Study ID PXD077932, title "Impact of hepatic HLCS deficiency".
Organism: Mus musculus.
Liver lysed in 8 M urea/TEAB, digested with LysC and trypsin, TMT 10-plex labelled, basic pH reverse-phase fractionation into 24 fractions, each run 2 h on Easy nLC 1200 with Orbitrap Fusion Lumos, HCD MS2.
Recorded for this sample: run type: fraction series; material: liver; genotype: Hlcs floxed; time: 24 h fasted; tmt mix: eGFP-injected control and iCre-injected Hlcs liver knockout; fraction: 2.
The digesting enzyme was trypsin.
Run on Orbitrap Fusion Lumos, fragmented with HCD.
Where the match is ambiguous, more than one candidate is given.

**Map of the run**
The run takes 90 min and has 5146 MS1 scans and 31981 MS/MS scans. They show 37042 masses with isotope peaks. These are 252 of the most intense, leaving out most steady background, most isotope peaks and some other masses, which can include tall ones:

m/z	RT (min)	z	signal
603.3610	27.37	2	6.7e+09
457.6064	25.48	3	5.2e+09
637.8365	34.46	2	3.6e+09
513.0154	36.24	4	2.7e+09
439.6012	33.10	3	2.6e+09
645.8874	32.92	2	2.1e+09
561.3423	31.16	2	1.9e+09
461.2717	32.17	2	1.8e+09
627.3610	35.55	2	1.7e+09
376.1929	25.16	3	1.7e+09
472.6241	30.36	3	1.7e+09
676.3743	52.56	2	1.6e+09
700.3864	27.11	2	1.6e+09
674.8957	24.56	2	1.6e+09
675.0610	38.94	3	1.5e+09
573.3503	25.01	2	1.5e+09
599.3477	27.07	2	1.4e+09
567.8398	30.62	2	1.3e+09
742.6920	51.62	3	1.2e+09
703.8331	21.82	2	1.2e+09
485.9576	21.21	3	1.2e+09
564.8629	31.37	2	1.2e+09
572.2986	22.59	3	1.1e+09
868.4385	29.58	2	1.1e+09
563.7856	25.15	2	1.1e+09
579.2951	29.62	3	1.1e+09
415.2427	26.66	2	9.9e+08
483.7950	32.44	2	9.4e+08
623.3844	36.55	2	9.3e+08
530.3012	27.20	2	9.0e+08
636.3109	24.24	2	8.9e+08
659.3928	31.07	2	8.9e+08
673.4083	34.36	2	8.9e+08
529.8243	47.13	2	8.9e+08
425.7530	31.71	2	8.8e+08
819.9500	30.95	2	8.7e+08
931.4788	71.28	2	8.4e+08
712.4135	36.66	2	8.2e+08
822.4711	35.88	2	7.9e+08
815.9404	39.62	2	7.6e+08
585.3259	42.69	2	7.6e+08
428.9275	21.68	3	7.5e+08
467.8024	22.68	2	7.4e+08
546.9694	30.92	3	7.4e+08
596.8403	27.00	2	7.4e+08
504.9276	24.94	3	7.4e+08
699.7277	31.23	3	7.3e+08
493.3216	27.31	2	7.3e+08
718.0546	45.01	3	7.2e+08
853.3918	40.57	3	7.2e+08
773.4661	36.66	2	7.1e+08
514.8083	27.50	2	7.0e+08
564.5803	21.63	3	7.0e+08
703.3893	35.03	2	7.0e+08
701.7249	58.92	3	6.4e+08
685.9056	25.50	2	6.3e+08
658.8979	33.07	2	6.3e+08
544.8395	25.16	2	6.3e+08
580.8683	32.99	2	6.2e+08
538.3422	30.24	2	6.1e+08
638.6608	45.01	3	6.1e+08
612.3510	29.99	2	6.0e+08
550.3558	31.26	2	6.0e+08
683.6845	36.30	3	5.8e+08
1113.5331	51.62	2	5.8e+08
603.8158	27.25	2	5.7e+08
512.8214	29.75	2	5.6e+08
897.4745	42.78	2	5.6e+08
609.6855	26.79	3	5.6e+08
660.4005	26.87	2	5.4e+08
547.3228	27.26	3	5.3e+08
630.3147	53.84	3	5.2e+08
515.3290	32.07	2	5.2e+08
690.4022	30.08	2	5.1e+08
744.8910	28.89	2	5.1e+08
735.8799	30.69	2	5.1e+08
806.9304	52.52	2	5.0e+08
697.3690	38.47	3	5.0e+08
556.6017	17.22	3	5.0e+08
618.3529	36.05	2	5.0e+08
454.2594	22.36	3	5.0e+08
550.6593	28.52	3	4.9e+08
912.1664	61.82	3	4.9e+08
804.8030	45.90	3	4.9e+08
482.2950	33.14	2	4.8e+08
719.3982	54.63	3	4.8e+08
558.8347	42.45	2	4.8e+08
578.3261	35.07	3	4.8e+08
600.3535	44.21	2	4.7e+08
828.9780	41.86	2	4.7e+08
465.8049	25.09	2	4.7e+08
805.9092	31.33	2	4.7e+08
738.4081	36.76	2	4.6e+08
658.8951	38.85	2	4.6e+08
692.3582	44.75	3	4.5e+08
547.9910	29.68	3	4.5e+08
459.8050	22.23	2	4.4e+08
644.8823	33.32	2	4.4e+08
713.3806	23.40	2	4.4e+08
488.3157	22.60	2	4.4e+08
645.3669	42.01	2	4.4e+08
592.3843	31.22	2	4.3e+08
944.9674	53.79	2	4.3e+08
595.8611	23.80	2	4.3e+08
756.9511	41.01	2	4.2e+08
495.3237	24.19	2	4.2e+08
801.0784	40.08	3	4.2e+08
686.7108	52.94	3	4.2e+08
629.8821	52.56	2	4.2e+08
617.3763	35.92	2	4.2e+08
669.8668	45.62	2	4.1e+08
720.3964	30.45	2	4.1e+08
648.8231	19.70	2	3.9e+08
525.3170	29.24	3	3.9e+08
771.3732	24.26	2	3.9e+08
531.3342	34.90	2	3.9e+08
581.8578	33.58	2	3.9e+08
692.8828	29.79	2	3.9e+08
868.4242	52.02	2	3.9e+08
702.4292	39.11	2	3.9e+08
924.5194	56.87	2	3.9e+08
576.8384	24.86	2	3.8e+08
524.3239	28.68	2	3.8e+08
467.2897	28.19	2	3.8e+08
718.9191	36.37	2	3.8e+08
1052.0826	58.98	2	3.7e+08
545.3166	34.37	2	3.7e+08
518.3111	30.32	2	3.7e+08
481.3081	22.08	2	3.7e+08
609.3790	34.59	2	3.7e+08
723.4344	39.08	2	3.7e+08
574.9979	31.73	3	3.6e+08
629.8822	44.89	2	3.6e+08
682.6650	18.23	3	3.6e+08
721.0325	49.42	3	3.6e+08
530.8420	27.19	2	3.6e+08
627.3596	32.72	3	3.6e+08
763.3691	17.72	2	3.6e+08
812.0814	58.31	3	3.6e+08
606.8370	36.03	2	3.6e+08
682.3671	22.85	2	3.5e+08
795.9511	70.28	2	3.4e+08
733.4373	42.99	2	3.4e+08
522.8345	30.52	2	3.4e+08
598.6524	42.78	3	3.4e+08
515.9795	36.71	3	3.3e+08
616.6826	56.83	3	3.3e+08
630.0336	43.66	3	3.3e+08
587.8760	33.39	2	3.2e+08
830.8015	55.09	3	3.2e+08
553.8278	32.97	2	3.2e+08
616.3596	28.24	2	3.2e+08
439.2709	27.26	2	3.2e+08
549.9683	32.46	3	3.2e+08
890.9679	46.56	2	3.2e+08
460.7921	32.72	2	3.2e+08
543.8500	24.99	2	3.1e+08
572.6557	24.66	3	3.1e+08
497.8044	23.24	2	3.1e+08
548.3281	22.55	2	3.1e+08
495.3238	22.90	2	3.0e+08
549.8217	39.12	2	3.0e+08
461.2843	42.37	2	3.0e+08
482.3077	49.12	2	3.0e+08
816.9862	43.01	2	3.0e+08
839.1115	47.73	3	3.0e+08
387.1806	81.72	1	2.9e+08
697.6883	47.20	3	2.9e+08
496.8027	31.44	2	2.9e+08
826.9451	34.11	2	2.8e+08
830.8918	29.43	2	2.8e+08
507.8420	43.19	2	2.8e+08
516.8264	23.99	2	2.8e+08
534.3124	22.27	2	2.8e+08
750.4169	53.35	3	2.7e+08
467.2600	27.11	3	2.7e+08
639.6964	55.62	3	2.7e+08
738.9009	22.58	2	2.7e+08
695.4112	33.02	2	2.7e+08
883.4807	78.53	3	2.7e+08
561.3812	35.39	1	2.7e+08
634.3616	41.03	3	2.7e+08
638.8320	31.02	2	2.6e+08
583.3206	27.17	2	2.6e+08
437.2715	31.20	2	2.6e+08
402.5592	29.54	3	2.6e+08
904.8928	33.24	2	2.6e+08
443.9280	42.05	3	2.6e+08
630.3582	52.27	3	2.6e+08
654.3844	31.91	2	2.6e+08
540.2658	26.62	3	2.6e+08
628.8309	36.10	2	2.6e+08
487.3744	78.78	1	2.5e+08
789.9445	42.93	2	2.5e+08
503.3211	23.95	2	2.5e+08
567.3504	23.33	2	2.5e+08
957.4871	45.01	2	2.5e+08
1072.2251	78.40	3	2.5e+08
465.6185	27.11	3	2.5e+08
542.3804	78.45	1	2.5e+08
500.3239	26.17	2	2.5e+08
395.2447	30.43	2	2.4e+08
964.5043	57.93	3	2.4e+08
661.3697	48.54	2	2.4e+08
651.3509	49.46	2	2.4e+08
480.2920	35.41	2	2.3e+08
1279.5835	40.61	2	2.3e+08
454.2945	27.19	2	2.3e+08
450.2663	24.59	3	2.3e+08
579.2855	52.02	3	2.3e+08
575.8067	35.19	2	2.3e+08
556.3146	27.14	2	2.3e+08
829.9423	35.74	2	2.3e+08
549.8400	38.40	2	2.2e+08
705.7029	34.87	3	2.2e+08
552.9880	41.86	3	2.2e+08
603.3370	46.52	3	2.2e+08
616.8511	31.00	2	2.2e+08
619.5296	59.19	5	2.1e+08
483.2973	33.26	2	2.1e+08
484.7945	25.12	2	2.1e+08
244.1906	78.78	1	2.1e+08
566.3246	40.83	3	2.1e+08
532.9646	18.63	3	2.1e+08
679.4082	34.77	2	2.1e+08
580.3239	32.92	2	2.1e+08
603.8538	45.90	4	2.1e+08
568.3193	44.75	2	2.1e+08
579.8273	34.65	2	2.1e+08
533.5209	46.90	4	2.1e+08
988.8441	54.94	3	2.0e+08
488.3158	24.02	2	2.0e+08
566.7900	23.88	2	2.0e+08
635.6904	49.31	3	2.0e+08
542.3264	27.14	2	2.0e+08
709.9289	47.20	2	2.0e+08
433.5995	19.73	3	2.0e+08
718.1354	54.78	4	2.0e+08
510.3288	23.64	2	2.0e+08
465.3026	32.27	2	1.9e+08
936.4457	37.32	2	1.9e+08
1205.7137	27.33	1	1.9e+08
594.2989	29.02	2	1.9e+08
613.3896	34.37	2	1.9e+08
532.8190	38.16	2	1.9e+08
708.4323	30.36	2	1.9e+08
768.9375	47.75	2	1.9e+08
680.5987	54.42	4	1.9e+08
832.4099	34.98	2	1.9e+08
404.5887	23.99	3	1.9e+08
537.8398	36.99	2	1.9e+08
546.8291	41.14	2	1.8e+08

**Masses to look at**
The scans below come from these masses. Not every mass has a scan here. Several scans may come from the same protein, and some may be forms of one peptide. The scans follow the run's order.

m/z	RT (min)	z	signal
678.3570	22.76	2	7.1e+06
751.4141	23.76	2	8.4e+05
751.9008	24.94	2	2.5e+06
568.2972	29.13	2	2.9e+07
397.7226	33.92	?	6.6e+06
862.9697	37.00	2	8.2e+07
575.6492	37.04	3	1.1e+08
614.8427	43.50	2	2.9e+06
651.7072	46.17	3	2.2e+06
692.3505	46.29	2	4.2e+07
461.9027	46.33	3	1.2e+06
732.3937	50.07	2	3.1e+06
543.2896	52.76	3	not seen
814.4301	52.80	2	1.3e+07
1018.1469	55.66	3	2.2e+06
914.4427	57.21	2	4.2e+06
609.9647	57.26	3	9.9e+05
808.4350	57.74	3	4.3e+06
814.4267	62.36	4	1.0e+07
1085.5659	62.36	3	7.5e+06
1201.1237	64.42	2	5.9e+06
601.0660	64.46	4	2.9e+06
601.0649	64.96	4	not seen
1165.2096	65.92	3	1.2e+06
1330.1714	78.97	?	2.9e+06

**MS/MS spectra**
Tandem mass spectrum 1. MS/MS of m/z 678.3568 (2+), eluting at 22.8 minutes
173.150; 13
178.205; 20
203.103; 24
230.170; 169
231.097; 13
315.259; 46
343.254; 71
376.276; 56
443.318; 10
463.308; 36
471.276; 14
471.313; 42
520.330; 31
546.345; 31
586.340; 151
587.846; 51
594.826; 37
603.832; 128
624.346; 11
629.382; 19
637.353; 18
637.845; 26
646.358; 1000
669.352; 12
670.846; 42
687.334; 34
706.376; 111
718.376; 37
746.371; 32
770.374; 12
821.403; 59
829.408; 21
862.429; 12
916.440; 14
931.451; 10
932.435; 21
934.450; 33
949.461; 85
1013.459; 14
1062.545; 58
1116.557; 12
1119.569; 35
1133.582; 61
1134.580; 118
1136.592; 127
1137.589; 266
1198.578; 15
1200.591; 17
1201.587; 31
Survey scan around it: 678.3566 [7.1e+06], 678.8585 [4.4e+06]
Top hit: [+229.1629]-LQDC[+57.0215]M[+15.9949]SK[+229.1629]
Estimated confidence: 0.90
Fragment ions:
230.170 → whole tag
315.259 → a1+
343.254 → b1+
376.276 → y1+
443.318 → a2+
463.308 → y2+
471.313 → b2+
546.345 → y3-CH4SO+
586.340 → b3+
646.358 → precursor-CH4SO++
669.352 → precursor-H2O++
706.376 → y4-CH4SO+
718.376 → a4+
746.371 → b4+
770.374 → y4+
821.403 → y5-CH4SO+
829.408 → b5-CH4SO+
916.440 → b6-CH4SO+
949.461 → y6-CH4SO+
1013.459 → y6+

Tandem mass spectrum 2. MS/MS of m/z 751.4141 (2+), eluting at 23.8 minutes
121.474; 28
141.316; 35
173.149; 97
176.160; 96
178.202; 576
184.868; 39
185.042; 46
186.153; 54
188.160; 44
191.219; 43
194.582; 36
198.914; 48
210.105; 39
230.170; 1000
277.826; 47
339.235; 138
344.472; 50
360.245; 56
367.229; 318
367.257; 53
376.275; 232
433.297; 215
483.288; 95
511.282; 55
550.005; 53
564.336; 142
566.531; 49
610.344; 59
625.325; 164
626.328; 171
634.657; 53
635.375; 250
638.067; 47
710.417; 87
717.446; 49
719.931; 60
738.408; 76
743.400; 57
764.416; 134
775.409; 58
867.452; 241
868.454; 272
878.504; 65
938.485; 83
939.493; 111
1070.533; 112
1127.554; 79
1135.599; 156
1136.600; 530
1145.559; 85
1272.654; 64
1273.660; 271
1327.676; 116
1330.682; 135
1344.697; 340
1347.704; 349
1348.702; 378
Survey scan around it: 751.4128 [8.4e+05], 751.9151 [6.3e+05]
Top hit: [+229.1629]-HGSNLEAMGK[+229.1629]
Estimated confidence: 0.99
Fragment ions:
230.170 → whole tag
339.235 → a1+
367.229 → b1+
376.275 → y1+
433.297 → y2+
483.288 → a3+
511.282 → b3+
564.336 → y3+
625.325 → b4+
635.375 → y4+
710.417 → a5+
738.408 → b5+
764.416 → y5+
867.452 → b6+
938.485 → b7+
1135.599 → y9+

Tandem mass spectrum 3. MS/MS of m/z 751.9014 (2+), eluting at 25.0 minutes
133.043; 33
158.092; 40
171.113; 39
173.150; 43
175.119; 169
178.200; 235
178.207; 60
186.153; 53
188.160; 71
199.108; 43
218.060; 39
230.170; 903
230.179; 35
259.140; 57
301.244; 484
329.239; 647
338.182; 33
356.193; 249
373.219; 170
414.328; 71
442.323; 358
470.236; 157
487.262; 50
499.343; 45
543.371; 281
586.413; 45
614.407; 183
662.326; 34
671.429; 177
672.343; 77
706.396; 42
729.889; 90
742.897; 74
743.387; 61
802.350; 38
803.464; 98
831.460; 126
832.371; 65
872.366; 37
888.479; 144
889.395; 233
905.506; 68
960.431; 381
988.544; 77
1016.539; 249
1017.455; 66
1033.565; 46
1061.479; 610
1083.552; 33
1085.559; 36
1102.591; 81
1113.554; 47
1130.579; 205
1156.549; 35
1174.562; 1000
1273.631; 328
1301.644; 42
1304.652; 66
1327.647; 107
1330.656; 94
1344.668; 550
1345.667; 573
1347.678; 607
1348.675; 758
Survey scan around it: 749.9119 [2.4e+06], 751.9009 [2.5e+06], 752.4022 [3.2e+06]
Top hit: [+229.1629]-VLTAGC[+57.0215]GQNPTR
Estimated confidence: 0.99
Fragment ions:
133.043 → C(cam) immonium
158.092 → y1-NH3+
171.113 → internal PT-CO
175.119 → y1+
199.108 → internal PT
218.060 → internal GC[+57.0215]
230.170 → whole tag
259.140 → y2-NH3+
301.244 → a1+
329.239 → b1+
356.193 → y3-NH3+
373.219 → y3+
414.328 → a2+
442.323 → b2+
470.236 → y4-NH3+
487.262 → y4+
543.371 → b3+
586.413 → a4+
614.407 → b4+
671.429 → b5+
672.343 → y6+
742.897 → precursor-H2O++
743.387 → precursor-NH3++
803.464 → a6+
831.460 → b6+
832.371 → y7+
872.366 → y8-NH3+
888.479 → b7+
889.395 → y8+
960.431 → y9+
988.544 → a8+
1016.539 → b8+
1061.479 → y10+
1102.591 → a9+
1113.554 → b9-NH3+
1130.579 → b9+
1156.549 → y11-H2O+
1174.562 → y11+

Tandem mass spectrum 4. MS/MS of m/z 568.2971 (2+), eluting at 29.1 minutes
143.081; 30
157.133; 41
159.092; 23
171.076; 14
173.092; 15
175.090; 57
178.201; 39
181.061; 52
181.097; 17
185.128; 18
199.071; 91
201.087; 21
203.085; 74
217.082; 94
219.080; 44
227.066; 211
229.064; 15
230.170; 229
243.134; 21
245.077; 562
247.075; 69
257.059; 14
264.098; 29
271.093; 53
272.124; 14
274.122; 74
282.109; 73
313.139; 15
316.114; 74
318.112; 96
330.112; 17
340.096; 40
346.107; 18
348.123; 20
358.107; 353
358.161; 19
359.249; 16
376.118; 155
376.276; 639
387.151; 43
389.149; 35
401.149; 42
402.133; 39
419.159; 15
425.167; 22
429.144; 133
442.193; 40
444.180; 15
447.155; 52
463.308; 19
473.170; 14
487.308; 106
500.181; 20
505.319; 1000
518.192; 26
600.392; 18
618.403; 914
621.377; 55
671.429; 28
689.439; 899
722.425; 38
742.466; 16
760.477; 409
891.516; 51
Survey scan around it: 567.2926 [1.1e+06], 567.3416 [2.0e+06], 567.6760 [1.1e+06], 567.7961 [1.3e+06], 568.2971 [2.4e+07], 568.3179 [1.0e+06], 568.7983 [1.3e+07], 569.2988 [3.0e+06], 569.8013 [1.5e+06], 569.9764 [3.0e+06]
Top hit: EDMAALEK[+229.1629]
Estimated confidence: 0.99
Fragment ions:
143.081 → internal AA
157.133 → internal AL-CO
175.090 → internal MA-CO
185.128 → internal AL
203.085 → internal MA
217.082 → a2+
219.080 → internal DM-CO
227.066 → b2-H2O+
230.170 → whole tag
243.134 → internal LE
245.077 → b2+
247.075 → internal DM
274.122 → internal MAA
318.112 → internal DMA
348.123 → a3+
358.107 → b3-H2O+
359.249 → y1-NH3+
376.118 → b3+
376.276 → y1+
389.149 → internal DMAA
419.159 → a4+
429.144 → b4-H2O+
447.155 → b4+
487.308 → y2-H2O+
500.181 → b5-H2O+
505.319 → y2+
518.192 → b5+
600.392 → y3-H2O+
618.403 → y3+
671.429 → y4-H2O+
689.439 → y4+
742.466 → y5-H2O+
760.477 → y5+
891.516 → y6+

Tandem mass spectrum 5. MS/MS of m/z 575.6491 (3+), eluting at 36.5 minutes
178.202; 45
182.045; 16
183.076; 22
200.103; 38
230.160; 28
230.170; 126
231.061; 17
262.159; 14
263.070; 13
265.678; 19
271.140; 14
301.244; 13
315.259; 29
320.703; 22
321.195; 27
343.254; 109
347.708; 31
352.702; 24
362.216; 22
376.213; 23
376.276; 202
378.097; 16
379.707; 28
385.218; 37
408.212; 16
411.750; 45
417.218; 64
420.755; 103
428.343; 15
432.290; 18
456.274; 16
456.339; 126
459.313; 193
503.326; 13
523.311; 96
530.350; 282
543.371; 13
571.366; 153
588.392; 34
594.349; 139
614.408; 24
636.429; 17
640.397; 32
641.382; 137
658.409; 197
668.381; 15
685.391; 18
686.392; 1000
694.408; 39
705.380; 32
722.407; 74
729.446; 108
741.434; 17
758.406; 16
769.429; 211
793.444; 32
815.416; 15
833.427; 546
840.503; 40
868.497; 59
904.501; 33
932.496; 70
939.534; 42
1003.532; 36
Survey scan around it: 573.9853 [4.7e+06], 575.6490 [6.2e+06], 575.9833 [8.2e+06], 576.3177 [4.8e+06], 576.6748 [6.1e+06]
Top hit: [+229.1629]-LIDDM[+15.9949]VAQAM[+15.9949]K[+229.1629]
Estimated confidence: 0.99
Fragment ions:
200.103 → internal AQ
230.160 → y2-CH4SO++
230.170 → whole tag
231.061 → internal DD
262.159 → y2++
263.070 → internal DM[+15.9949]
271.140 → internal AQA
315.259 → a1+
343.254 → b1+
376.276 → y1+
378.097 → internal DDM[+15.9949]
428.343 → a2+
456.339 → b2+
459.313 → y2-CH4SO+
523.311 → y2+
530.350 → y3-CH4SO+
543.371 → a3+
571.366 → b3+
594.349 → y3+
658.409 → y4-CH4SO+
668.381 → b4-H2O+
686.392 → b4+
705.380 → y4-NH3+
722.407 → y4+
729.446 → y5-CH4SO+
769.429 → b5-CH4SO+
793.444 → y5+
815.416 → b5-H2O+
833.427 → b5+
868.497 → b6-CH4SO+
904.501 → a6+
932.496 → b6+
939.534 → b7-CH4SO+
1003.532 → b7+

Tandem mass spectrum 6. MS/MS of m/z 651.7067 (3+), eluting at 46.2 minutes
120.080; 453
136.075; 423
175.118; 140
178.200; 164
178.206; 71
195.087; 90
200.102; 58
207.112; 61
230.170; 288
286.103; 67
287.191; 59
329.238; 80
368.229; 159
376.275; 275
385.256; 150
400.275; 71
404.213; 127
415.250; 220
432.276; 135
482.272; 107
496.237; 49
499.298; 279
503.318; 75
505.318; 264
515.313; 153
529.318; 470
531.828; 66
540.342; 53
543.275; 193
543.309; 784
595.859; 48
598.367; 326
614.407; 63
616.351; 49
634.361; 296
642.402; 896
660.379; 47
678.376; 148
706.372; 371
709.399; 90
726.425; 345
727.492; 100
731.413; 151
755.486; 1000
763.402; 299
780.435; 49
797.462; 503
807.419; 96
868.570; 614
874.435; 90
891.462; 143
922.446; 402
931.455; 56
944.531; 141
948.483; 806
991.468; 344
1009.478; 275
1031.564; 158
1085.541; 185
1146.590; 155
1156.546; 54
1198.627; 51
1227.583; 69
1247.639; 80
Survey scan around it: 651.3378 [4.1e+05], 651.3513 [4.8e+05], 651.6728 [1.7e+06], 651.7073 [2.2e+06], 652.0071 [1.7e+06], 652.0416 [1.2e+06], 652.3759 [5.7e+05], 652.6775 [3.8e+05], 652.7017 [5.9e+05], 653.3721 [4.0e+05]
Top hit: [+229.1629]-VAELILHGQEEEK[+229.1629]
Estimated confidence: 0.99
Fragment ions:
195.087 → internal HG
230.170 → whole tag
329.238 → b1+
376.275 → y1+
400.275 → b2+
503.318 → b7++
505.318 → y2+
529.318 → b3+
531.828 → b8++
543.275 → y7++
595.859 → b9++
614.407 → a4+
616.351 → y3-H2O+
634.361 → y3+
642.402 → b4+
660.379 → b10++
727.492 → a5+
755.486 → b5+
763.402 → y4+
868.570 → b6+
874.435 → y5-NH3+
891.462 → y5+
931.455 → y6-NH3+
948.483 → y6+
1085.541 → y7+
1198.627 → y8+

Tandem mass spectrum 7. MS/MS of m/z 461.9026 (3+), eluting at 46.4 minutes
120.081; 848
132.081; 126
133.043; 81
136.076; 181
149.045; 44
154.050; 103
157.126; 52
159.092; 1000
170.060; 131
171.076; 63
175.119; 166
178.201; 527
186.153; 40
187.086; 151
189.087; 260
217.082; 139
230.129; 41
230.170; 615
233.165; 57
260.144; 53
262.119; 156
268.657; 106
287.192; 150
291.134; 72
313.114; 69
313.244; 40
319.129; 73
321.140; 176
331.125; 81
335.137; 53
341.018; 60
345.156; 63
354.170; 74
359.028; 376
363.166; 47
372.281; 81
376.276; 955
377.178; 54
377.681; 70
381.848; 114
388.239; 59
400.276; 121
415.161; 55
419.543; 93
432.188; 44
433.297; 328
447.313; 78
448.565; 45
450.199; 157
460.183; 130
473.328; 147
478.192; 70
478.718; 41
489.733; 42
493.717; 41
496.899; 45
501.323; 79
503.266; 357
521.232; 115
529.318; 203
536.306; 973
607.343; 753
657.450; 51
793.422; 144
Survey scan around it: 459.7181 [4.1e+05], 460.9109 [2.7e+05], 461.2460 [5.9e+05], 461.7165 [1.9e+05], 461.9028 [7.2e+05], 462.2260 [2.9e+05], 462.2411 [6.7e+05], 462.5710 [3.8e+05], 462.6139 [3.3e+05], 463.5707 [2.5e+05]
Top hit: SEGGFIWAC[+57.0215]K[+229.1629]
Estimated confidence: 0.99
Fragment ions:
120.081 → F immonium
133.043 → C(cam) immonium
159.092 → W immonium
189.087 → a2+
217.082 → b2+
230.170 → whole tag
260.144 → y2-NH3++
262.119 → internal GGF
268.657 → y2++
313.114 → b4-H2O+
331.125 → b4+
376.276 → y1+
450.199 → a5+
460.183 → b5-H2O+
478.192 → b5+
536.306 → y2+
607.343 → y3+
793.422 → y4+

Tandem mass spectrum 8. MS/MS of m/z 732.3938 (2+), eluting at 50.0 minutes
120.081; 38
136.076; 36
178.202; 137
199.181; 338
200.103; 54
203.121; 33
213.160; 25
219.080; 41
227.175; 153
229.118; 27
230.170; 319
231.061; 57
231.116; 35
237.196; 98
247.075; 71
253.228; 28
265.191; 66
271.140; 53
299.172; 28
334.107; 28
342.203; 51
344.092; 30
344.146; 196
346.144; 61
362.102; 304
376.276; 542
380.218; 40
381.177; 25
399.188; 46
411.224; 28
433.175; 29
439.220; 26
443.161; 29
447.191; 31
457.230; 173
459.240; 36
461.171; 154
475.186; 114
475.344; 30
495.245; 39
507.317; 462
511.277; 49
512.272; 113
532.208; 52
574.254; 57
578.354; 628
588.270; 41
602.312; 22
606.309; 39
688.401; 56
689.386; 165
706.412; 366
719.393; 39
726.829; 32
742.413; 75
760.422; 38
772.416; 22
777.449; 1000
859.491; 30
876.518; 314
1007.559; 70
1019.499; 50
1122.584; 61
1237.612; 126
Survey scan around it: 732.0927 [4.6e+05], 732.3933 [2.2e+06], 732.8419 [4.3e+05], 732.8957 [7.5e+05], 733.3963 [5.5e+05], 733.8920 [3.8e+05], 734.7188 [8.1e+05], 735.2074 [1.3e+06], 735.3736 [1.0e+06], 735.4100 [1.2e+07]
Top hit: LIDDMVAQAMK[+229.1629]
Estimated confidence: 0.99
Fragment ions:
199.181 → a2+
200.103 → internal AQ
203.121 → internal MV-CO
219.080 → internal DM-CO
227.175 → b2+
229.118 → internal ID
230.170 → whole tag
231.061 → internal DD
231.116 → internal MV
247.075 → internal DM
271.140 → internal AQA
299.172 → internal VAQ
342.203 → b3+
344.146 → internal IDD
346.144 → internal DMV
362.102 → internal DDM
376.276 → y1+
439.220 → b4-H2O+
457.230 → b4+
461.171 → internal DDMV
475.186 → internal IDDM
507.317 → y2+
578.354 → y3+
588.270 → b5+
688.401 → y4-H2O+
689.386 → y4-NH3+
706.412 → y4+
760.422 → y5-NH3+
777.449 → y5+
859.491 → y6-NH3+
876.518 → y6+
1007.559 → y7+
1122.584 → y8+
1237.612 → y9+

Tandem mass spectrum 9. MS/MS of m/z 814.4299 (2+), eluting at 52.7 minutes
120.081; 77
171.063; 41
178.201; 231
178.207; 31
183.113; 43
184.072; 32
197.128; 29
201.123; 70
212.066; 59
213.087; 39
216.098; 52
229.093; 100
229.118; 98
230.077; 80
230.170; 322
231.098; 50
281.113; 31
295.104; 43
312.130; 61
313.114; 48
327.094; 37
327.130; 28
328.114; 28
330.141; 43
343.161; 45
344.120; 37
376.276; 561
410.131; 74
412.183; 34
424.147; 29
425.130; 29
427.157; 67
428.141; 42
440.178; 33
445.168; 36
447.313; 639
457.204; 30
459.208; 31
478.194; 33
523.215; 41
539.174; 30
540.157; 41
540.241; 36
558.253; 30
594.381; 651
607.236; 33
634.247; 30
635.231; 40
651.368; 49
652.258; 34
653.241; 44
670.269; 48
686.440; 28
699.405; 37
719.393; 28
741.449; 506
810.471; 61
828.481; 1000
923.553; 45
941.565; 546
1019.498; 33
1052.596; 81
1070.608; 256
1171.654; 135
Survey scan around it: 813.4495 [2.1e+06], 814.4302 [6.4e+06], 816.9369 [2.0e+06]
Top hit: LDNNTELSFFAK[+229.1629]
Estimated confidence: 0.99
Fragment ions:
120.081 → F immonium
201.123 → a2+
213.087 → internal TE-H2O
216.098 → internal NT
229.093 → internal NN
229.118 → b2+
230.077 → internal DN
230.170 → whole tag
231.098 → internal TE
312.130 → internal NNT-H2O
330.141 → internal NNT
343.161 → b3+
344.120 → internal DNN
376.276 → y1+
440.178 → b4-NH3+
445.168 → internal DNNT
447.313 → y2+
457.204 → b4+
540.241 → b5-H2O+
558.253 → b5+
594.381 → y3+
670.269 → b6-NH3+
741.449 → y4+
810.471 → y5-H2O+
828.481 → y5+
923.553 → y6-H2O+
941.565 → y6+
1052.596 → y7-H2O+
1070.608 → y7+
1171.654 → y8+

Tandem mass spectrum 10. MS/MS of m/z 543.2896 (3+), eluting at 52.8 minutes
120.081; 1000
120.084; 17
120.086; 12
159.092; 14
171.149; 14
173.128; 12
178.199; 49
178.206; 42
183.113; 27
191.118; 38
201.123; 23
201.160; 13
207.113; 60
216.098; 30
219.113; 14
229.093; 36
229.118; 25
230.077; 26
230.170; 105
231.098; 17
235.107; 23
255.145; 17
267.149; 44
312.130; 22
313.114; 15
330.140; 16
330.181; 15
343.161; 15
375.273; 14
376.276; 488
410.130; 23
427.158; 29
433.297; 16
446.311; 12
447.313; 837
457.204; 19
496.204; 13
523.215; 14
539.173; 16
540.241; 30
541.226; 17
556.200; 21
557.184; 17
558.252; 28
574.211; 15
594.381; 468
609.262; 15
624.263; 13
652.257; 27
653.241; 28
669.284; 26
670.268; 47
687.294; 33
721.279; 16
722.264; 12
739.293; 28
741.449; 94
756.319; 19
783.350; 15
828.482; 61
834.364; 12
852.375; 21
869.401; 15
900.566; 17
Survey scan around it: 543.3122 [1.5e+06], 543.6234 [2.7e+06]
Same neutral mass as scan 9, in a different charge state and at about the same time. Shared peaks include that scan's b3+, b4+, b5+, y1+, y2+, y3+, y4+ and y5+.
Top hit: LDNNTELSFFAK[+229.1629]
Estimated confidence: 0.99
Fragment ions:
120.081 → F immonium
191.118 → internal FA-CO
201.123 → a2+
207.113 → internal SF-CO
216.098 → internal NT
219.113 → internal FA
229.093 → internal NN
229.118 → b2+
230.077 → internal DN
230.170 → whole tag
231.098 → internal TE
235.107 → internal SF
312.130 → internal NNT-H2O
330.140 → internal NNT
343.161 → b3+
376.276 → y1+
447.313 → y2+
457.204 → b4+
540.241 → b5-H2O+
541.226 → b5-NH3+
558.252 → b5+
594.381 → y3+
669.284 → b6-H2O+
670.268 → b6-NH3+
687.294 → b6+
741.449 → y4+
783.350 → b7-NH3+
828.482 → y5+
869.401 → b8-H2O+

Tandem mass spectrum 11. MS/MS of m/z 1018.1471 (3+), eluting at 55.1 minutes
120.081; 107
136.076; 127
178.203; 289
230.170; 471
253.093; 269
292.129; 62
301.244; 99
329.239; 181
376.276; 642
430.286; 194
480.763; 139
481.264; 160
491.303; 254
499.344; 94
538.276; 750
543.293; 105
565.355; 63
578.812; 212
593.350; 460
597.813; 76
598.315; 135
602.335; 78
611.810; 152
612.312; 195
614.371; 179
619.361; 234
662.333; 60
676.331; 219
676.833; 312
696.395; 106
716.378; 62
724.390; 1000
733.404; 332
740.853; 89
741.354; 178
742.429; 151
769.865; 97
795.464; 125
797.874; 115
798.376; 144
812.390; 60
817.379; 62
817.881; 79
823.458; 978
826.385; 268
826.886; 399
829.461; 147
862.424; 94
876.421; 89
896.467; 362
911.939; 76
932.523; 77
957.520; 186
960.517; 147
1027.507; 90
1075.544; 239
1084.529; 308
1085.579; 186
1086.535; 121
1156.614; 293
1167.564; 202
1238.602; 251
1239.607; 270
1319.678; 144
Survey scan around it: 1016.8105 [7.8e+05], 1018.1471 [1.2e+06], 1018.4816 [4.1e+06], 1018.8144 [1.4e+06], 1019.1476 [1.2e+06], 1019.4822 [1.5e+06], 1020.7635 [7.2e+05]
Top hit: [+229.1629]-VTYMVHDFEEGGGVAM[+15.9949]GMYNQDK[+229.1629]
Estimated confidence: 0.99
Fragment ions:
120.081 → F immonium
136.076 → Y immonium
230.170 → whole tag
253.093 → internal HD
301.244 → a1+
329.239 → b1+
376.276 → y1+
430.286 → b2+
480.763 → b6++
481.264 → b6++ isotope
491.303 → y2+
538.276 → b7++
565.355 → a3+
593.350 → b3+
602.335 → y3-NH3+
611.810 → b8++
612.312 → b8++ isotope
619.361 → y3+
676.331 → b9++
676.833 → b9++ isotope
696.395 → a4+
716.378 → y4-NH3+
724.390 → b4+
733.404 → y4+
740.853 → b10++
795.464 → a5+
797.874 → b12++
798.376 → b12++ isotope
817.379 → b13-H2O++
817.881 → b13-H2O++ isotope
823.458 → b5+
826.385 → b13++
826.886 → b13++ isotope
896.467 → y5+
932.523 → a6+
960.517 → b6+
1027.507 → y6+
1075.544 → b7+
1084.529 → y7+
1167.564 → y8-CH4SO+
1238.602 → y9-CH4SO+
1239.607 → y9-CH4SO+ isotope

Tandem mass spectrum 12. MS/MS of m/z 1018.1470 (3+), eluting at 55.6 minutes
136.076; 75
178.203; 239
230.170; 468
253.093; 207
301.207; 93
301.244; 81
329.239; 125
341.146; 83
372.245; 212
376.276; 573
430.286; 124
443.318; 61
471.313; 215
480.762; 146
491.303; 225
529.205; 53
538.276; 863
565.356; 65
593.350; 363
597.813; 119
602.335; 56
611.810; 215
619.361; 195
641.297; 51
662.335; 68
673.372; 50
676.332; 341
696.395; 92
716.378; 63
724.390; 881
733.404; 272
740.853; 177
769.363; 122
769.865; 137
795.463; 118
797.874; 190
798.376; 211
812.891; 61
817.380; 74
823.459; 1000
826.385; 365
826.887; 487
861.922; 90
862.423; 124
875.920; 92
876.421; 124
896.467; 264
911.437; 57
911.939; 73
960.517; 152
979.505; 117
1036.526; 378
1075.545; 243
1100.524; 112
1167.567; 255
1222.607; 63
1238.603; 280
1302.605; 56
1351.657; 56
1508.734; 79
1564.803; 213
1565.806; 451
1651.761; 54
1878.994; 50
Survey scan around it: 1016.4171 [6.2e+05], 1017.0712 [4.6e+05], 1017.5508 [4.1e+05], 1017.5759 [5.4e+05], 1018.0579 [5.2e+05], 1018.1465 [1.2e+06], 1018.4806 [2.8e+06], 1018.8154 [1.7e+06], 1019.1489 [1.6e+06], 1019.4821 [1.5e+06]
The same precursor as scan 11 and at about the same time. A modification may sit on another residue here, which would move the fragments between the two sites. Recurring here: that scan's b10++, b12++, b13++, y1+, y2+, y3+, y4+ and y5+.
Top hit: [+229.1629]-VTYMVHDFEEGGGVAMGM[+15.9949]YNQDK[+229.1629]
Estimated confidence: 0.95
Lower-ranked matches: [+229.1629]-VTYMVHDFEEGGGVAM[+15.9949]GMYNQDK[+229.1629] (0.05)
Fragment ions (top candidate):
136.076 → Y immonium
230.170 → whole tag
253.093 → internal HD
301.244 → a1+
329.239 → b1+
376.276 → y1+
430.286 → b2+
480.762 → b6++
491.303 → y2+
529.205 → internal HDFE
538.276 → b7++
565.356 → a3+
593.350 → b3+
602.335 → y3-NH3+
611.810 → b8++
619.361 → y3+
676.332 → b9++
696.395 → a4+
716.378 → y4-NH3+
724.390 → b4+
733.404 → y4+
740.853 → b10++
769.363 → b11++
769.865 → b11++ isotope
795.463 → a5+
797.874 → b12++
798.376 → b12++ isotope
817.380 → b13-H2O++
823.459 → b5+
826.385 → b13++
826.887 → b13++ isotope
875.920 → b14++
876.421 → b14++ isotope
896.467 → y5+
911.437 → b15++
911.939 → b15++ isotope
960.517 → b6+
979.505 → y6-CH4SO+
1036.526 → y7-CH4SO+
1075.545 → b7+
1100.524 → y7+
1167.567 → y8-CH4SO+
1222.607 → b8+
1238.603 → y9-CH4SO+
1302.605 → y9+
1351.657 → b9+
1508.734 → y13-CH4SO+
1651.761 → b13+

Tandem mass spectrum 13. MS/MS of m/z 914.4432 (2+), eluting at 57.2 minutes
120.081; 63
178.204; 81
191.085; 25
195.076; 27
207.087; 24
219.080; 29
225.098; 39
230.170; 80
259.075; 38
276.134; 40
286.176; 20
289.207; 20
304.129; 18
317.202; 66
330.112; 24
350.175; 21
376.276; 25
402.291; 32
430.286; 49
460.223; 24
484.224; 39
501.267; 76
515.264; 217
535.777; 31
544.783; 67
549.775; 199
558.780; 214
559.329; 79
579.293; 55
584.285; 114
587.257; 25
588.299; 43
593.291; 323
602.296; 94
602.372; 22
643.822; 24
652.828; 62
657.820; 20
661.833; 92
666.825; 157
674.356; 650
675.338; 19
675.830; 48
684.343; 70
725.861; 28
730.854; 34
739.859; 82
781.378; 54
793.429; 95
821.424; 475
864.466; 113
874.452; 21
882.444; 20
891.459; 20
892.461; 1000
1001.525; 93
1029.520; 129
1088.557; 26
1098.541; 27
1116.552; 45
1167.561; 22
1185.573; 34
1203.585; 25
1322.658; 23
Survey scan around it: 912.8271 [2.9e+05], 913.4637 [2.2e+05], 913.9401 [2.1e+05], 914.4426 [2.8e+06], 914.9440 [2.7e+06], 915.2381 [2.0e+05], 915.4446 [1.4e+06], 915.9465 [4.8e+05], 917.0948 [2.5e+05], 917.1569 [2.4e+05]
Top hit: [+229.1629]-SIEDFAHSSFQM[+15.9949]AL
Estimated confidence: 0.99
Fragment ions:
120.081 → F immonium
191.085 → internal M[+15.9949]A-CO
207.087 → internal HS-H2O
219.080 → internal M[+15.9949]A
225.098 → internal HS
230.170 → whole tag
276.134 → internal FQ
286.176 → y3-CH4SO+
289.207 → a1+
317.202 → b1+
350.175 → y3+
402.291 → a2+
430.286 → b2+
460.223 → y4-H2O+
515.264 → b7++
549.775 → b8-H2O++
558.780 → b8++
559.329 → b3+
593.291 → b9-H2O++
602.296 → b9++
666.825 → b10-H2O++
674.356 → b4+
675.830 → b10++
730.854 → b11-H2O++
739.859 → b11++
793.429 → a5+
821.424 → b5+
864.466 → a6+
874.452 → b6-H2O+
882.444 → precursor-CH4SO++
892.461 → b6+
1001.525 → a7+
1029.520 → b7+
1088.557 → a8+
1098.541 → b8-H2O+
1116.552 → b8+
1185.573 → b9-H2O+
1203.585 → b9+

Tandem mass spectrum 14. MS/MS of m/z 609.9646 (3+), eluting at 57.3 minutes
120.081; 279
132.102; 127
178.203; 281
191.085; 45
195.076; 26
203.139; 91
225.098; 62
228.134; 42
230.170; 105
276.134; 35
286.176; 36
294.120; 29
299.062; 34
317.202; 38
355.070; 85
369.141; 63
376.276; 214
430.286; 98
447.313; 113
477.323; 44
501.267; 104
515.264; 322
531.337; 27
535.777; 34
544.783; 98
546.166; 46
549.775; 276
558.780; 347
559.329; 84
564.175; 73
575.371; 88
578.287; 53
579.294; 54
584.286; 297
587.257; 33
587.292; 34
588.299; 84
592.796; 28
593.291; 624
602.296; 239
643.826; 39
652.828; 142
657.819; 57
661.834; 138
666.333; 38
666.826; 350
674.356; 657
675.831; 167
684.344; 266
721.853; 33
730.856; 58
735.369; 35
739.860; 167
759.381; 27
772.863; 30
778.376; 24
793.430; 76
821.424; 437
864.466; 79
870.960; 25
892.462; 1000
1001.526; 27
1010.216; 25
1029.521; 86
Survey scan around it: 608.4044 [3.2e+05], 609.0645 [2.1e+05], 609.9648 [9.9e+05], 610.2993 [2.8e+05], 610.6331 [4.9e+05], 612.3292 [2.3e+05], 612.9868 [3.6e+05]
The same neutral mass as scan 13, in a different charge state and at about the same time. Recurring here: that scan's b5+, b6+, b7+, b7++, b8++, b9++, b10++ and b11++.
Top hit: [+229.1629]-SIEDFAHSSFQM[+15.9949]AL
Estimated confidence: 0.99
Fragment ions:
120.081 → F immonium
132.102 → y1+
203.139 → y2+
225.098 → internal HS
230.170 → whole tag
276.134 → internal FQ
286.176 → y3-CH4SO+
317.202 → b1+
430.286 → b2+
515.264 → b7++
531.337 → a3+
549.775 → b8-H2O++
558.780 → b8++
559.329 → b3+
593.291 → b9-H2O++
602.296 → b9++
666.826 → b10-H2O++
674.356 → b4+
675.831 → b10++
730.856 → b11-H2O++
735.369 → y7-CH4SO+
739.860 → b11++
793.430 → a5+
821.424 → b5+
864.466 → a6+
892.462 → b6+
1001.526 → a7+
1029.521 → b7+

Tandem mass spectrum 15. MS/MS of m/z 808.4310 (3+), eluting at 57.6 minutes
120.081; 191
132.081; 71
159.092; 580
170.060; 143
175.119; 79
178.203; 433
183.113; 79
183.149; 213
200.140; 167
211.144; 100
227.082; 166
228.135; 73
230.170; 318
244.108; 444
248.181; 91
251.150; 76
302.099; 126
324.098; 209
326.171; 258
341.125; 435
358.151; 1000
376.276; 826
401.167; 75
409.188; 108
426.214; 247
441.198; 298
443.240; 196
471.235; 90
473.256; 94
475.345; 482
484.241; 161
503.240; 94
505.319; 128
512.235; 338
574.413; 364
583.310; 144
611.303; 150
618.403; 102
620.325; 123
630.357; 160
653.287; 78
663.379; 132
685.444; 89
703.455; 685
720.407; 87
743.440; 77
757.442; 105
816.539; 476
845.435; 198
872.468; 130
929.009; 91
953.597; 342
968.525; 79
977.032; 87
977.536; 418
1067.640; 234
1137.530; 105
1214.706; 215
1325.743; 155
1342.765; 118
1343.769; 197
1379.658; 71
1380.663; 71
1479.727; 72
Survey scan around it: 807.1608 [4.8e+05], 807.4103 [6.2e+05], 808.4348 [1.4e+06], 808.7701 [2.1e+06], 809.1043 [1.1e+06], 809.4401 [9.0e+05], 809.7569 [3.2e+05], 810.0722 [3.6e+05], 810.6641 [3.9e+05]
Top hit: WGNIPLDDAVQFNHLEVVK[+229.1629]
Estimated confidence: 0.90
Fragment ions:
120.081 → F immonium
159.092 → W immonium
183.149 → internal IP-CO
200.140 → internal NI-CO
211.144 → internal IP
228.135 → internal NI
230.170 → whole tag
244.108 → b2+
251.150 → internal HL
302.099 → internal DDA
326.171 → internal PLD
341.125 → b3-NH3+
358.151 → b3+
376.276 → y1+
401.167 → internal DDAV
441.198 → internal PLDD
443.240 → a4+
471.235 → b4+
475.345 → y2+
512.235 → internal PLDDA
574.413 → y3+
611.303 → internal PLDDAV
663.379 → y9-NH3++
685.444 → y4-H2O+
703.455 → y4+
816.539 → y5+
953.597 → y6+
968.525 → y15-NH3++
977.032 → y15++
1067.640 → y7+
1214.706 → y8+
1325.743 → y9-NH3+
1342.765 → y9+

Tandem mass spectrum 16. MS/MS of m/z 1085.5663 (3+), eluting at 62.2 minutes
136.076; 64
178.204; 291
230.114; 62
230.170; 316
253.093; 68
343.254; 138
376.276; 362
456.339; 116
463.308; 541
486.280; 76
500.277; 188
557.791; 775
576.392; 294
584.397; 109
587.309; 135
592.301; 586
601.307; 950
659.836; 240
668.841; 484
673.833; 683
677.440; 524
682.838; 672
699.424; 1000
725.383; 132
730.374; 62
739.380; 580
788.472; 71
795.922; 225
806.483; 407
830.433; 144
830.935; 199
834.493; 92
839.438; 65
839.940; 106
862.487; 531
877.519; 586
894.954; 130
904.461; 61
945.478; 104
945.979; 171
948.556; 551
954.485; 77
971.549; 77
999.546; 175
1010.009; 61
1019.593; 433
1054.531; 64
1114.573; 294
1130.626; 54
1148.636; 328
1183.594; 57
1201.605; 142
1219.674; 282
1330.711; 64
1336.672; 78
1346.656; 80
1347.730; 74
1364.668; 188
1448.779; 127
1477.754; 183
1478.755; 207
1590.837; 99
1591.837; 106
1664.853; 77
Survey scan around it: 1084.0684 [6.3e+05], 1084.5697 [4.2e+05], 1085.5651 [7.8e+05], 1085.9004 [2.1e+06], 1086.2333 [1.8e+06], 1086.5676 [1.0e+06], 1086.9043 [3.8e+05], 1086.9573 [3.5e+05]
Top hit: [+229.1629]-LLQDYHDSYLLSETQAEAAAETLSK[+229.1629]
Estimated confidence: 0.99
Fragment ions:
136.076 → Y immonium
230.114 → internal TQ
230.170 → whole tag
253.093 → internal HD
343.254 → b1+
376.276 → y1+
456.339 → b2+
463.308 → y2+
500.277 → b6++
557.791 → b7++
576.392 → y3+
584.397 → b3+
592.301 → b8-H2O++
601.307 → b8++
673.833 → b9-H2O++
677.440 → y4+
682.838 → b9++
699.424 → b4+
730.374 → b10-H2O++
739.380 → b10++
788.472 → y5-H2O+
795.922 → b11++
806.483 → y5+
830.433 → b12-H2O++
830.935 → b12-H2O++ isotope
834.493 → a5+
839.438 → b12++
839.940 → b12++ isotope
862.487 → b5+
877.519 → y6+
894.954 → b13-H2O++
945.478 → b14-H2O++
945.979 → b14-H2O++ isotope
948.556 → y7+
954.485 → b14++
971.549 → a6+
999.546 → b6+
1010.009 → b15-NH3++
1019.593 → y8+
1114.573 → b7+
1130.626 → y9-H2O+
1148.636 → y9+
1183.594 → b8-H2O+
1201.605 → b8+
1219.674 → y10+
1330.711 → y11-NH3+
1336.672 → a9+
1346.656 → b9-H2O+
1347.730 → y11+
1364.668 → b9+
1448.779 → y12+
1477.754 → b10+
1478.755 → b10+ isotope
1590.837 → b11+
1591.837 → b11+ isotope
1664.853 → y14+

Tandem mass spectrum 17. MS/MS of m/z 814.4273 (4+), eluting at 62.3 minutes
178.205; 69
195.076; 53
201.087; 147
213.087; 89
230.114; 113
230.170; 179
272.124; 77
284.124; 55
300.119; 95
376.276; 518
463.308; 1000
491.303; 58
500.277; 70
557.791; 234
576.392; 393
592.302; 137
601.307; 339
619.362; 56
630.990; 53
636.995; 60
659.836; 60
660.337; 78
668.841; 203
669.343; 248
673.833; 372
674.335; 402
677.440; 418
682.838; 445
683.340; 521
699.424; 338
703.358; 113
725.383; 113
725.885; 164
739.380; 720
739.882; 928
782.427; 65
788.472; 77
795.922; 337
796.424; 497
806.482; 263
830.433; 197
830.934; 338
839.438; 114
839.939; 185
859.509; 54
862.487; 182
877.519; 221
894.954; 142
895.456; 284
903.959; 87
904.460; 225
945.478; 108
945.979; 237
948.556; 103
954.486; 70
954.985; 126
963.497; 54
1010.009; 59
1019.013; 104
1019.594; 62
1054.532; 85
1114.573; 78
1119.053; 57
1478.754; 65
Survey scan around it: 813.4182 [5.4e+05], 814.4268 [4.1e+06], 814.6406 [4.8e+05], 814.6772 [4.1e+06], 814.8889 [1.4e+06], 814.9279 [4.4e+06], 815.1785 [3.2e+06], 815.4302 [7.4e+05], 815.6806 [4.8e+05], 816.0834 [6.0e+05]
The same neutral mass as scan 16, at another charge and at about the same time. The peaks in common include that scan's y1+, y2+, y3+, y4+, y5+, y6+, y7+ and y8+.
Top hit: [+229.1629]-LLQDYHDSYLLSETQAEAAAETLSK[+229.1629]
Estimated confidence: 0.99
Fragment ions:
201.087 → internal AE
230.114 → internal TQ
230.170 → whole tag
272.124 → internal AEA
376.276 → y1+
463.308 → y2+
500.277 → b6++
557.791 → b7++
576.392 → y3+
592.302 → b8-H2O++
601.307 → b8++
673.833 → b9-H2O++
674.335 → b9-H2O++ isotope
677.440 → y4+
682.838 → b9++
683.340 → b9++ isotope
699.424 → b4+
739.380 → b10++
739.882 → b10++ isotope
788.472 → y5-H2O+
795.922 → b11++
796.424 → b11++ isotope
806.482 → y5+
830.433 → b12-H2O++
830.934 → b12-H2O++ isotope
839.438 → b12++
839.939 → b12++ isotope
859.509 → y6-H2O+
862.487 → b5+
877.519 → y6+
894.954 → b13-H2O++
895.456 → b13-H2O++ isotope
903.959 → b13++
945.478 → b14-H2O++
945.979 → b14-NH3++
948.556 → y7+
954.486 → b14++
954.985 → b14++ isotope
1010.009 → b15-NH3++
1019.594 → y8+
1114.573 → b7+

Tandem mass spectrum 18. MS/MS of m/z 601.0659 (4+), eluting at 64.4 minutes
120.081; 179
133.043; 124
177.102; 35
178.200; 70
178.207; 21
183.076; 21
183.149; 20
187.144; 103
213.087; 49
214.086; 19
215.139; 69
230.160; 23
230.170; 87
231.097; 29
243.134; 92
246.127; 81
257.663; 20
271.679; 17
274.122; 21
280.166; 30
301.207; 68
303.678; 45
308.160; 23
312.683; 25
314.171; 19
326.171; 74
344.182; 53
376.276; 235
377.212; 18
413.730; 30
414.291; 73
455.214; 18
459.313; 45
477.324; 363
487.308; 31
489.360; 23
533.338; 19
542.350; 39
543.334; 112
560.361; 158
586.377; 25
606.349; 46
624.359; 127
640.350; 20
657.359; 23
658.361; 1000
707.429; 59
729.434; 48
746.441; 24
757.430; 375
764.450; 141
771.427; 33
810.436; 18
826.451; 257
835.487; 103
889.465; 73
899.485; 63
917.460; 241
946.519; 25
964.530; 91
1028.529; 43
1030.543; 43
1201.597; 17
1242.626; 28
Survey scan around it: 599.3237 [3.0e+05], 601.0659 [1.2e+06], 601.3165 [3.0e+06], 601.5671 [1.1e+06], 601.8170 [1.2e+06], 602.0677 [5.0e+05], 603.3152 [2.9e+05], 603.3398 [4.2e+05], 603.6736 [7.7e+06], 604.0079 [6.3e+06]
Top hit: [+229.1629]-ALEDVC[+57.0215]IETIEAGFM[+15.9949]TK[+229.1629]
Estimated confidence: 0.99
Fragment ions:
120.081 → F immonium
133.043 → C(cam) immonium
187.144 → internal TI-CO
213.087 → internal ET-H2O
215.139 → internal TI
230.160 → y2-H2O++
230.170 → whole tag
231.097 → internal ET
243.134 → internal LE
246.127 → internal C[+57.0215]I-CO
274.122 → internal C[+57.0215]I
301.207 → b1+
303.678 → y3-H2O++
312.683 → y3++
314.171 → internal IEA
326.171 → internal IET-H2O
344.182 → internal IET
376.276 → y1+
377.212 → y4-H2O++
414.291 → b2+
459.313 → y2-H2O+
477.324 → y2+
543.334 → b3+
560.361 → y3-CH4SO+
606.349 → y3-H2O+
624.359 → y3+
640.350 → b4-H2O+
658.361 → b4+
707.429 → y4-CH4SO+
729.434 → a5+
757.430 → b5+
764.450 → y5-CH4SO+
771.427 → y4+
810.436 → y5-H2O+
835.487 → y6-CH4SO+
889.465 → a6+
899.485 → y6+
917.460 → b6+
964.530 → y7-CH4SO+
1028.529 → y7+
1030.543 → b7+
1242.626 → b9-H2O+

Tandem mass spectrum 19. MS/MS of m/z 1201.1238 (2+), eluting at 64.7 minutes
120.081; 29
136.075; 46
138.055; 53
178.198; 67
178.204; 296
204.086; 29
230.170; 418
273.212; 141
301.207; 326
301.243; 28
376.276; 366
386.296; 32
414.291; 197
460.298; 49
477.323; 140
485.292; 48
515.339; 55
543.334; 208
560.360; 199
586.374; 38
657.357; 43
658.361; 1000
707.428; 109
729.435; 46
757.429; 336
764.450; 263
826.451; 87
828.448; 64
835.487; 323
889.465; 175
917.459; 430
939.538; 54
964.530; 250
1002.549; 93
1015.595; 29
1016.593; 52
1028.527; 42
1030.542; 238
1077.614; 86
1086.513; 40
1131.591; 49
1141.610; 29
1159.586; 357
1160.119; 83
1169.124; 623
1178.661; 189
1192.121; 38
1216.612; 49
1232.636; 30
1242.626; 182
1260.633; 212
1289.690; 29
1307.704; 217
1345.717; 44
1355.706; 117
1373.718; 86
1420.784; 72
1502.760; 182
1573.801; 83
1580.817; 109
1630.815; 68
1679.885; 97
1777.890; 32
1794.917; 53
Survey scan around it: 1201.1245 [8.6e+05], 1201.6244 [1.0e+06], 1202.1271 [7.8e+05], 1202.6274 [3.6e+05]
Same neutral mass as scan 18, in a different charge state and at about the same time. Recurring here: that scan's b3+, b4+, b5+, b6+, b7+, y1+, y2+ and y7+.
Top hit: [+229.1629]-ALEDVC[+57.0215]IETIEAGFM[+15.9949]TK[+229.1629]
Estimated confidence: 0.99
Fragment ions:
120.081 → F immonium
230.170 → whole tag
273.212 → a1+
301.207 → b1+
376.276 → y1+
386.296 → a2+
414.291 → b2+
460.298 → y2-NH3+
477.323 → y2+
515.339 → a3+
543.334 → b3+
560.360 → y3-CH4SO+
658.361 → b4+
707.428 → y4-CH4SO+
729.435 → a5+
757.429 → b5+
764.450 → y5-CH4SO+
828.448 → y5+
835.487 → y6-CH4SO+
889.465 → a6+
917.459 → b6+
964.530 → y7-CH4SO+
1002.549 → a7+
1028.527 → y7+
1030.542 → b7+
1077.614 → y8-CH4SO+
1131.591 → a8+
1141.610 → y8+
1159.586 → b8+
1169.124 → precursor-CH4SO++
1178.661 → y9-CH4SO+
1192.121 → precursor-H2O++
1232.636 → a9+
1242.626 → b9-H2O+
1260.633 → b9+
1307.704 → y10-CH4SO+
1345.717 → a10+
1355.706 → b10-H2O+
1373.718 → b10+
1420.784 → y11-CH4SO+
1502.760 → b11+
1573.801 → b12+
1580.817 → y12-CH4SO+
1630.815 → b13+
1679.885 → y13-CH4SO+
1777.890 → b14+
1794.917 → y14-CH4SO+

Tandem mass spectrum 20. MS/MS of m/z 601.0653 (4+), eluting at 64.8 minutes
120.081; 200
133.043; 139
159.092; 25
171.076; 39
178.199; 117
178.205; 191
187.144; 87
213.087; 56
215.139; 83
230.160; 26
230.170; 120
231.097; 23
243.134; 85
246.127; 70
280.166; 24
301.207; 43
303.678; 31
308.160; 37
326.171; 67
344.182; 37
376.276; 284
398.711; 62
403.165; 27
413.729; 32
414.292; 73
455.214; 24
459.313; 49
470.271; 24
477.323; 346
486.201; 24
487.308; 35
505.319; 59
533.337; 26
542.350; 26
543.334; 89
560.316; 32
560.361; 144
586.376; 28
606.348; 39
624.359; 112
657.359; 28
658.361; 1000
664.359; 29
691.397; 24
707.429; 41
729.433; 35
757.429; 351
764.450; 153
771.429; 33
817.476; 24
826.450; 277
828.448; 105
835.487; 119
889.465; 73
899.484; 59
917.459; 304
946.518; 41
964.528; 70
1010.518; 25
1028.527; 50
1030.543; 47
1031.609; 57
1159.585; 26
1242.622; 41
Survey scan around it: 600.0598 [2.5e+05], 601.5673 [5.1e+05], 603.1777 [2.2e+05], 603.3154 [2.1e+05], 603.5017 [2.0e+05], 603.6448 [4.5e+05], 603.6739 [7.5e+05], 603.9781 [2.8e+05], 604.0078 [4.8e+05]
Same neutral mass as scan 19, in a different charge state and at about the same time. Shared peaks include scan 19's b5+, b6+, b7+, b8+, y1+, y2+, y5+ and y7+.
Top hit: [+229.1629]-ALEDVC[+57.0215]IETIEAGFM[+15.9949]TK[+229.1629]
Estimated confidence: 0.99
Fragment ions:
120.081 → F immonium
133.043 → C(cam) immonium
187.144 → internal TI-CO
213.087 → internal ET-H2O
215.139 → internal TI
230.160 → y2-H2O++
230.170 → whole tag
231.097 → internal ET
243.134 → internal LE
301.207 → b1+
303.678 → y3-H2O++
326.171 → internal IET-H2O
344.182 → internal IET
376.276 → y1+
403.165 → internal C[+57.0215]IE
414.292 → b2+
459.313 → y2-H2O+
477.323 → y2+
543.334 → b3+
560.361 → y3-CH4SO+
606.348 → y3-H2O+
624.359 → y3+
658.361 → b4+
707.429 → y4-CH4SO+
729.433 → a5+
757.429 → b5+
764.450 → y5-CH4SO+
771.429 → y4+
828.448 → y5+
835.487 → y6-CH4SO+
889.465 → a6+
899.484 → y6+
917.459 → b6+
964.528 → y7-CH4SO+
1010.518 → y7-H2O+
1028.527 → y7+
1030.543 → b7+
1159.585 → b8+
1242.622 → b9-H2O+

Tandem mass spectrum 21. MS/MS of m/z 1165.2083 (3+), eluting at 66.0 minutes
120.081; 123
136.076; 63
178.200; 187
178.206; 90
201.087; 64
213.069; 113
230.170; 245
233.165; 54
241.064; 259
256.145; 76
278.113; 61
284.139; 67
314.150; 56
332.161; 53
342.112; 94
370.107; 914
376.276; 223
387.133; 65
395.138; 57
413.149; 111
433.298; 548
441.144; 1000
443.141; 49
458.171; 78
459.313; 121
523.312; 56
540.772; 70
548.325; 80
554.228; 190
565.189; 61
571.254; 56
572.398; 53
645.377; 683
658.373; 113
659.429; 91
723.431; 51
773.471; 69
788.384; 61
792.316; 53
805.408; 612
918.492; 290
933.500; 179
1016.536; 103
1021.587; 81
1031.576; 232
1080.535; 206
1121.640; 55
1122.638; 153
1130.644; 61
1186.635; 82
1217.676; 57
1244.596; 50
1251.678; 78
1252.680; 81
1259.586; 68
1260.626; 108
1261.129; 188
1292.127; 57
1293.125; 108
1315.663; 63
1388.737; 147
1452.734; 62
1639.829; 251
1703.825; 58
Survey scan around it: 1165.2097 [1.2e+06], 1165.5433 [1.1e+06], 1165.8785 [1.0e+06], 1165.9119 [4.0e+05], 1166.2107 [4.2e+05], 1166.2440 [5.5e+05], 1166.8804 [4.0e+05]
Top hit: NYDGDVQSDSVAQGYGSLGMMTSVLIC[+57.0215]PDGK[+229.1629]
Estimated confidence: 0.90
Fragment ions:
136.076 → Y immonium
230.170 → whole tag
278.113 → b2+
376.276 → y1+
433.298 → y2+
548.325 → y3+
565.189 → b5+
645.377 → y4+
788.384 → y5-NH3+
792.316 → b7+
805.408 → y5+
918.492 → y6+
1031.576 → y7+
1130.644 → y8+
1217.676 → y9+

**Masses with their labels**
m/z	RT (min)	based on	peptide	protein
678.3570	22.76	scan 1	[+229.1629]-LQDC[+57.0215]M[+15.9949]SK[+229.1629]	Gls2
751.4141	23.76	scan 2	[+229.1629]-HGSNLEAMGK[+229.1629]	Acat2
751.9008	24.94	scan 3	[+229.1629]-VLTAGC[+57.0215]GQNPTR	Acat2
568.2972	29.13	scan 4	EDMAALEK[+229.1629]	Tuba1a (or a close relative)
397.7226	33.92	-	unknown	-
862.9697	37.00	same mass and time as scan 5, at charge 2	[+229.1629]-LIDDM[+15.9949]VAQAM[+15.9949]K[+229.1629]	Idh1
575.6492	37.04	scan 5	[+229.1629]-LIDDM[+15.9949]VAQAM[+15.9949]K[+229.1629]	Idh1
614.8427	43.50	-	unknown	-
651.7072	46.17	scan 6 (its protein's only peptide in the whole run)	[+229.1629]-VAELILHGQEEEK[+229.1629]	Fam114a1 (rests on one peptide)
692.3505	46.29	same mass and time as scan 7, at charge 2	SEGGFIWAC[+57.0215]K[+229.1629]	Idh1
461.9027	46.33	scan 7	SEGGFIWAC[+57.0215]K[+229.1629]	Idh1
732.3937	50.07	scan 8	LIDDMVAQAMK[+229.1629]	Idh1
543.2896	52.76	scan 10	LDNNTELSFFAK[+229.1629]	Idh1
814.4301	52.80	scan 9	LDNNTELSFFAK[+229.1629]	Idh1
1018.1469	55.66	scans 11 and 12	[+229.1629]-VTYMVHDFEEGGGVAM[+15.9949]GMYNQDK[+229.1629]	Idh1
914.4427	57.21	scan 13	[+229.1629]-SIEDFAHSSFQM[+15.9949]AL	Idh1
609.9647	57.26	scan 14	[+229.1629]-SIEDFAHSSFQM[+15.9949]AL	Idh1
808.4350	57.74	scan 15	WGNIPLDDAVQFNHLEVVK[+229.1629]	Gls2
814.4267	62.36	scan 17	[+229.1629]-LLQDYHDSYLLSETQAEAAAETLSK[+229.1629]	Gls2
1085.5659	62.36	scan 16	[+229.1629]-LLQDYHDSYLLSETQAEAAAETLSK[+229.1629]	Gls2
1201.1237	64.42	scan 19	[+229.1629]-ALEDVC[+57.0215]IETIEAGFM[+15.9949]TK[+229.1629]	Idh1
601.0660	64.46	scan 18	[+229.1629]-ALEDVC[+57.0215]IETIEAGFM[+15.9949]TK[+229.1629]	Idh1
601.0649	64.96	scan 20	[+229.1629]-ALEDVC[+57.0215]IETIEAGFM[+15.9949]TK[+229.1629]	Idh1
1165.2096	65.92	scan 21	NYDGDVQSDSVAQGYGSLGMMTSVLIC[+57.0215]PDGK[+229.1629]	Idh1
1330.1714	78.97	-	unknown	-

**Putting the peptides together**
- Scans 1, 15, 16 and 17: 3 peptides of Glutaminase liver isoform, mitochondrial (Gls2, Q571F8). These scans cover residues 108-114 and 552-595 of its 602 residues.
- Scans 2 and 3: 2 peptides of Acetyl-CoA acetyltransferase, cytosolic (Acat2, Q8CAY6). These scans cover residues 60-71 and 224-233 of its 397 residues.
- Scans 5, 7, 8, 9, 10, 11, 12, 13, 14, 18, 19, 20 and 21: 7 peptides of Isocitrate dehydrogenase [NADP] cytoplasmic (Idh1, O88844). These scans cover residues 165-201, 250-301 and 346-374 of its 414 residues.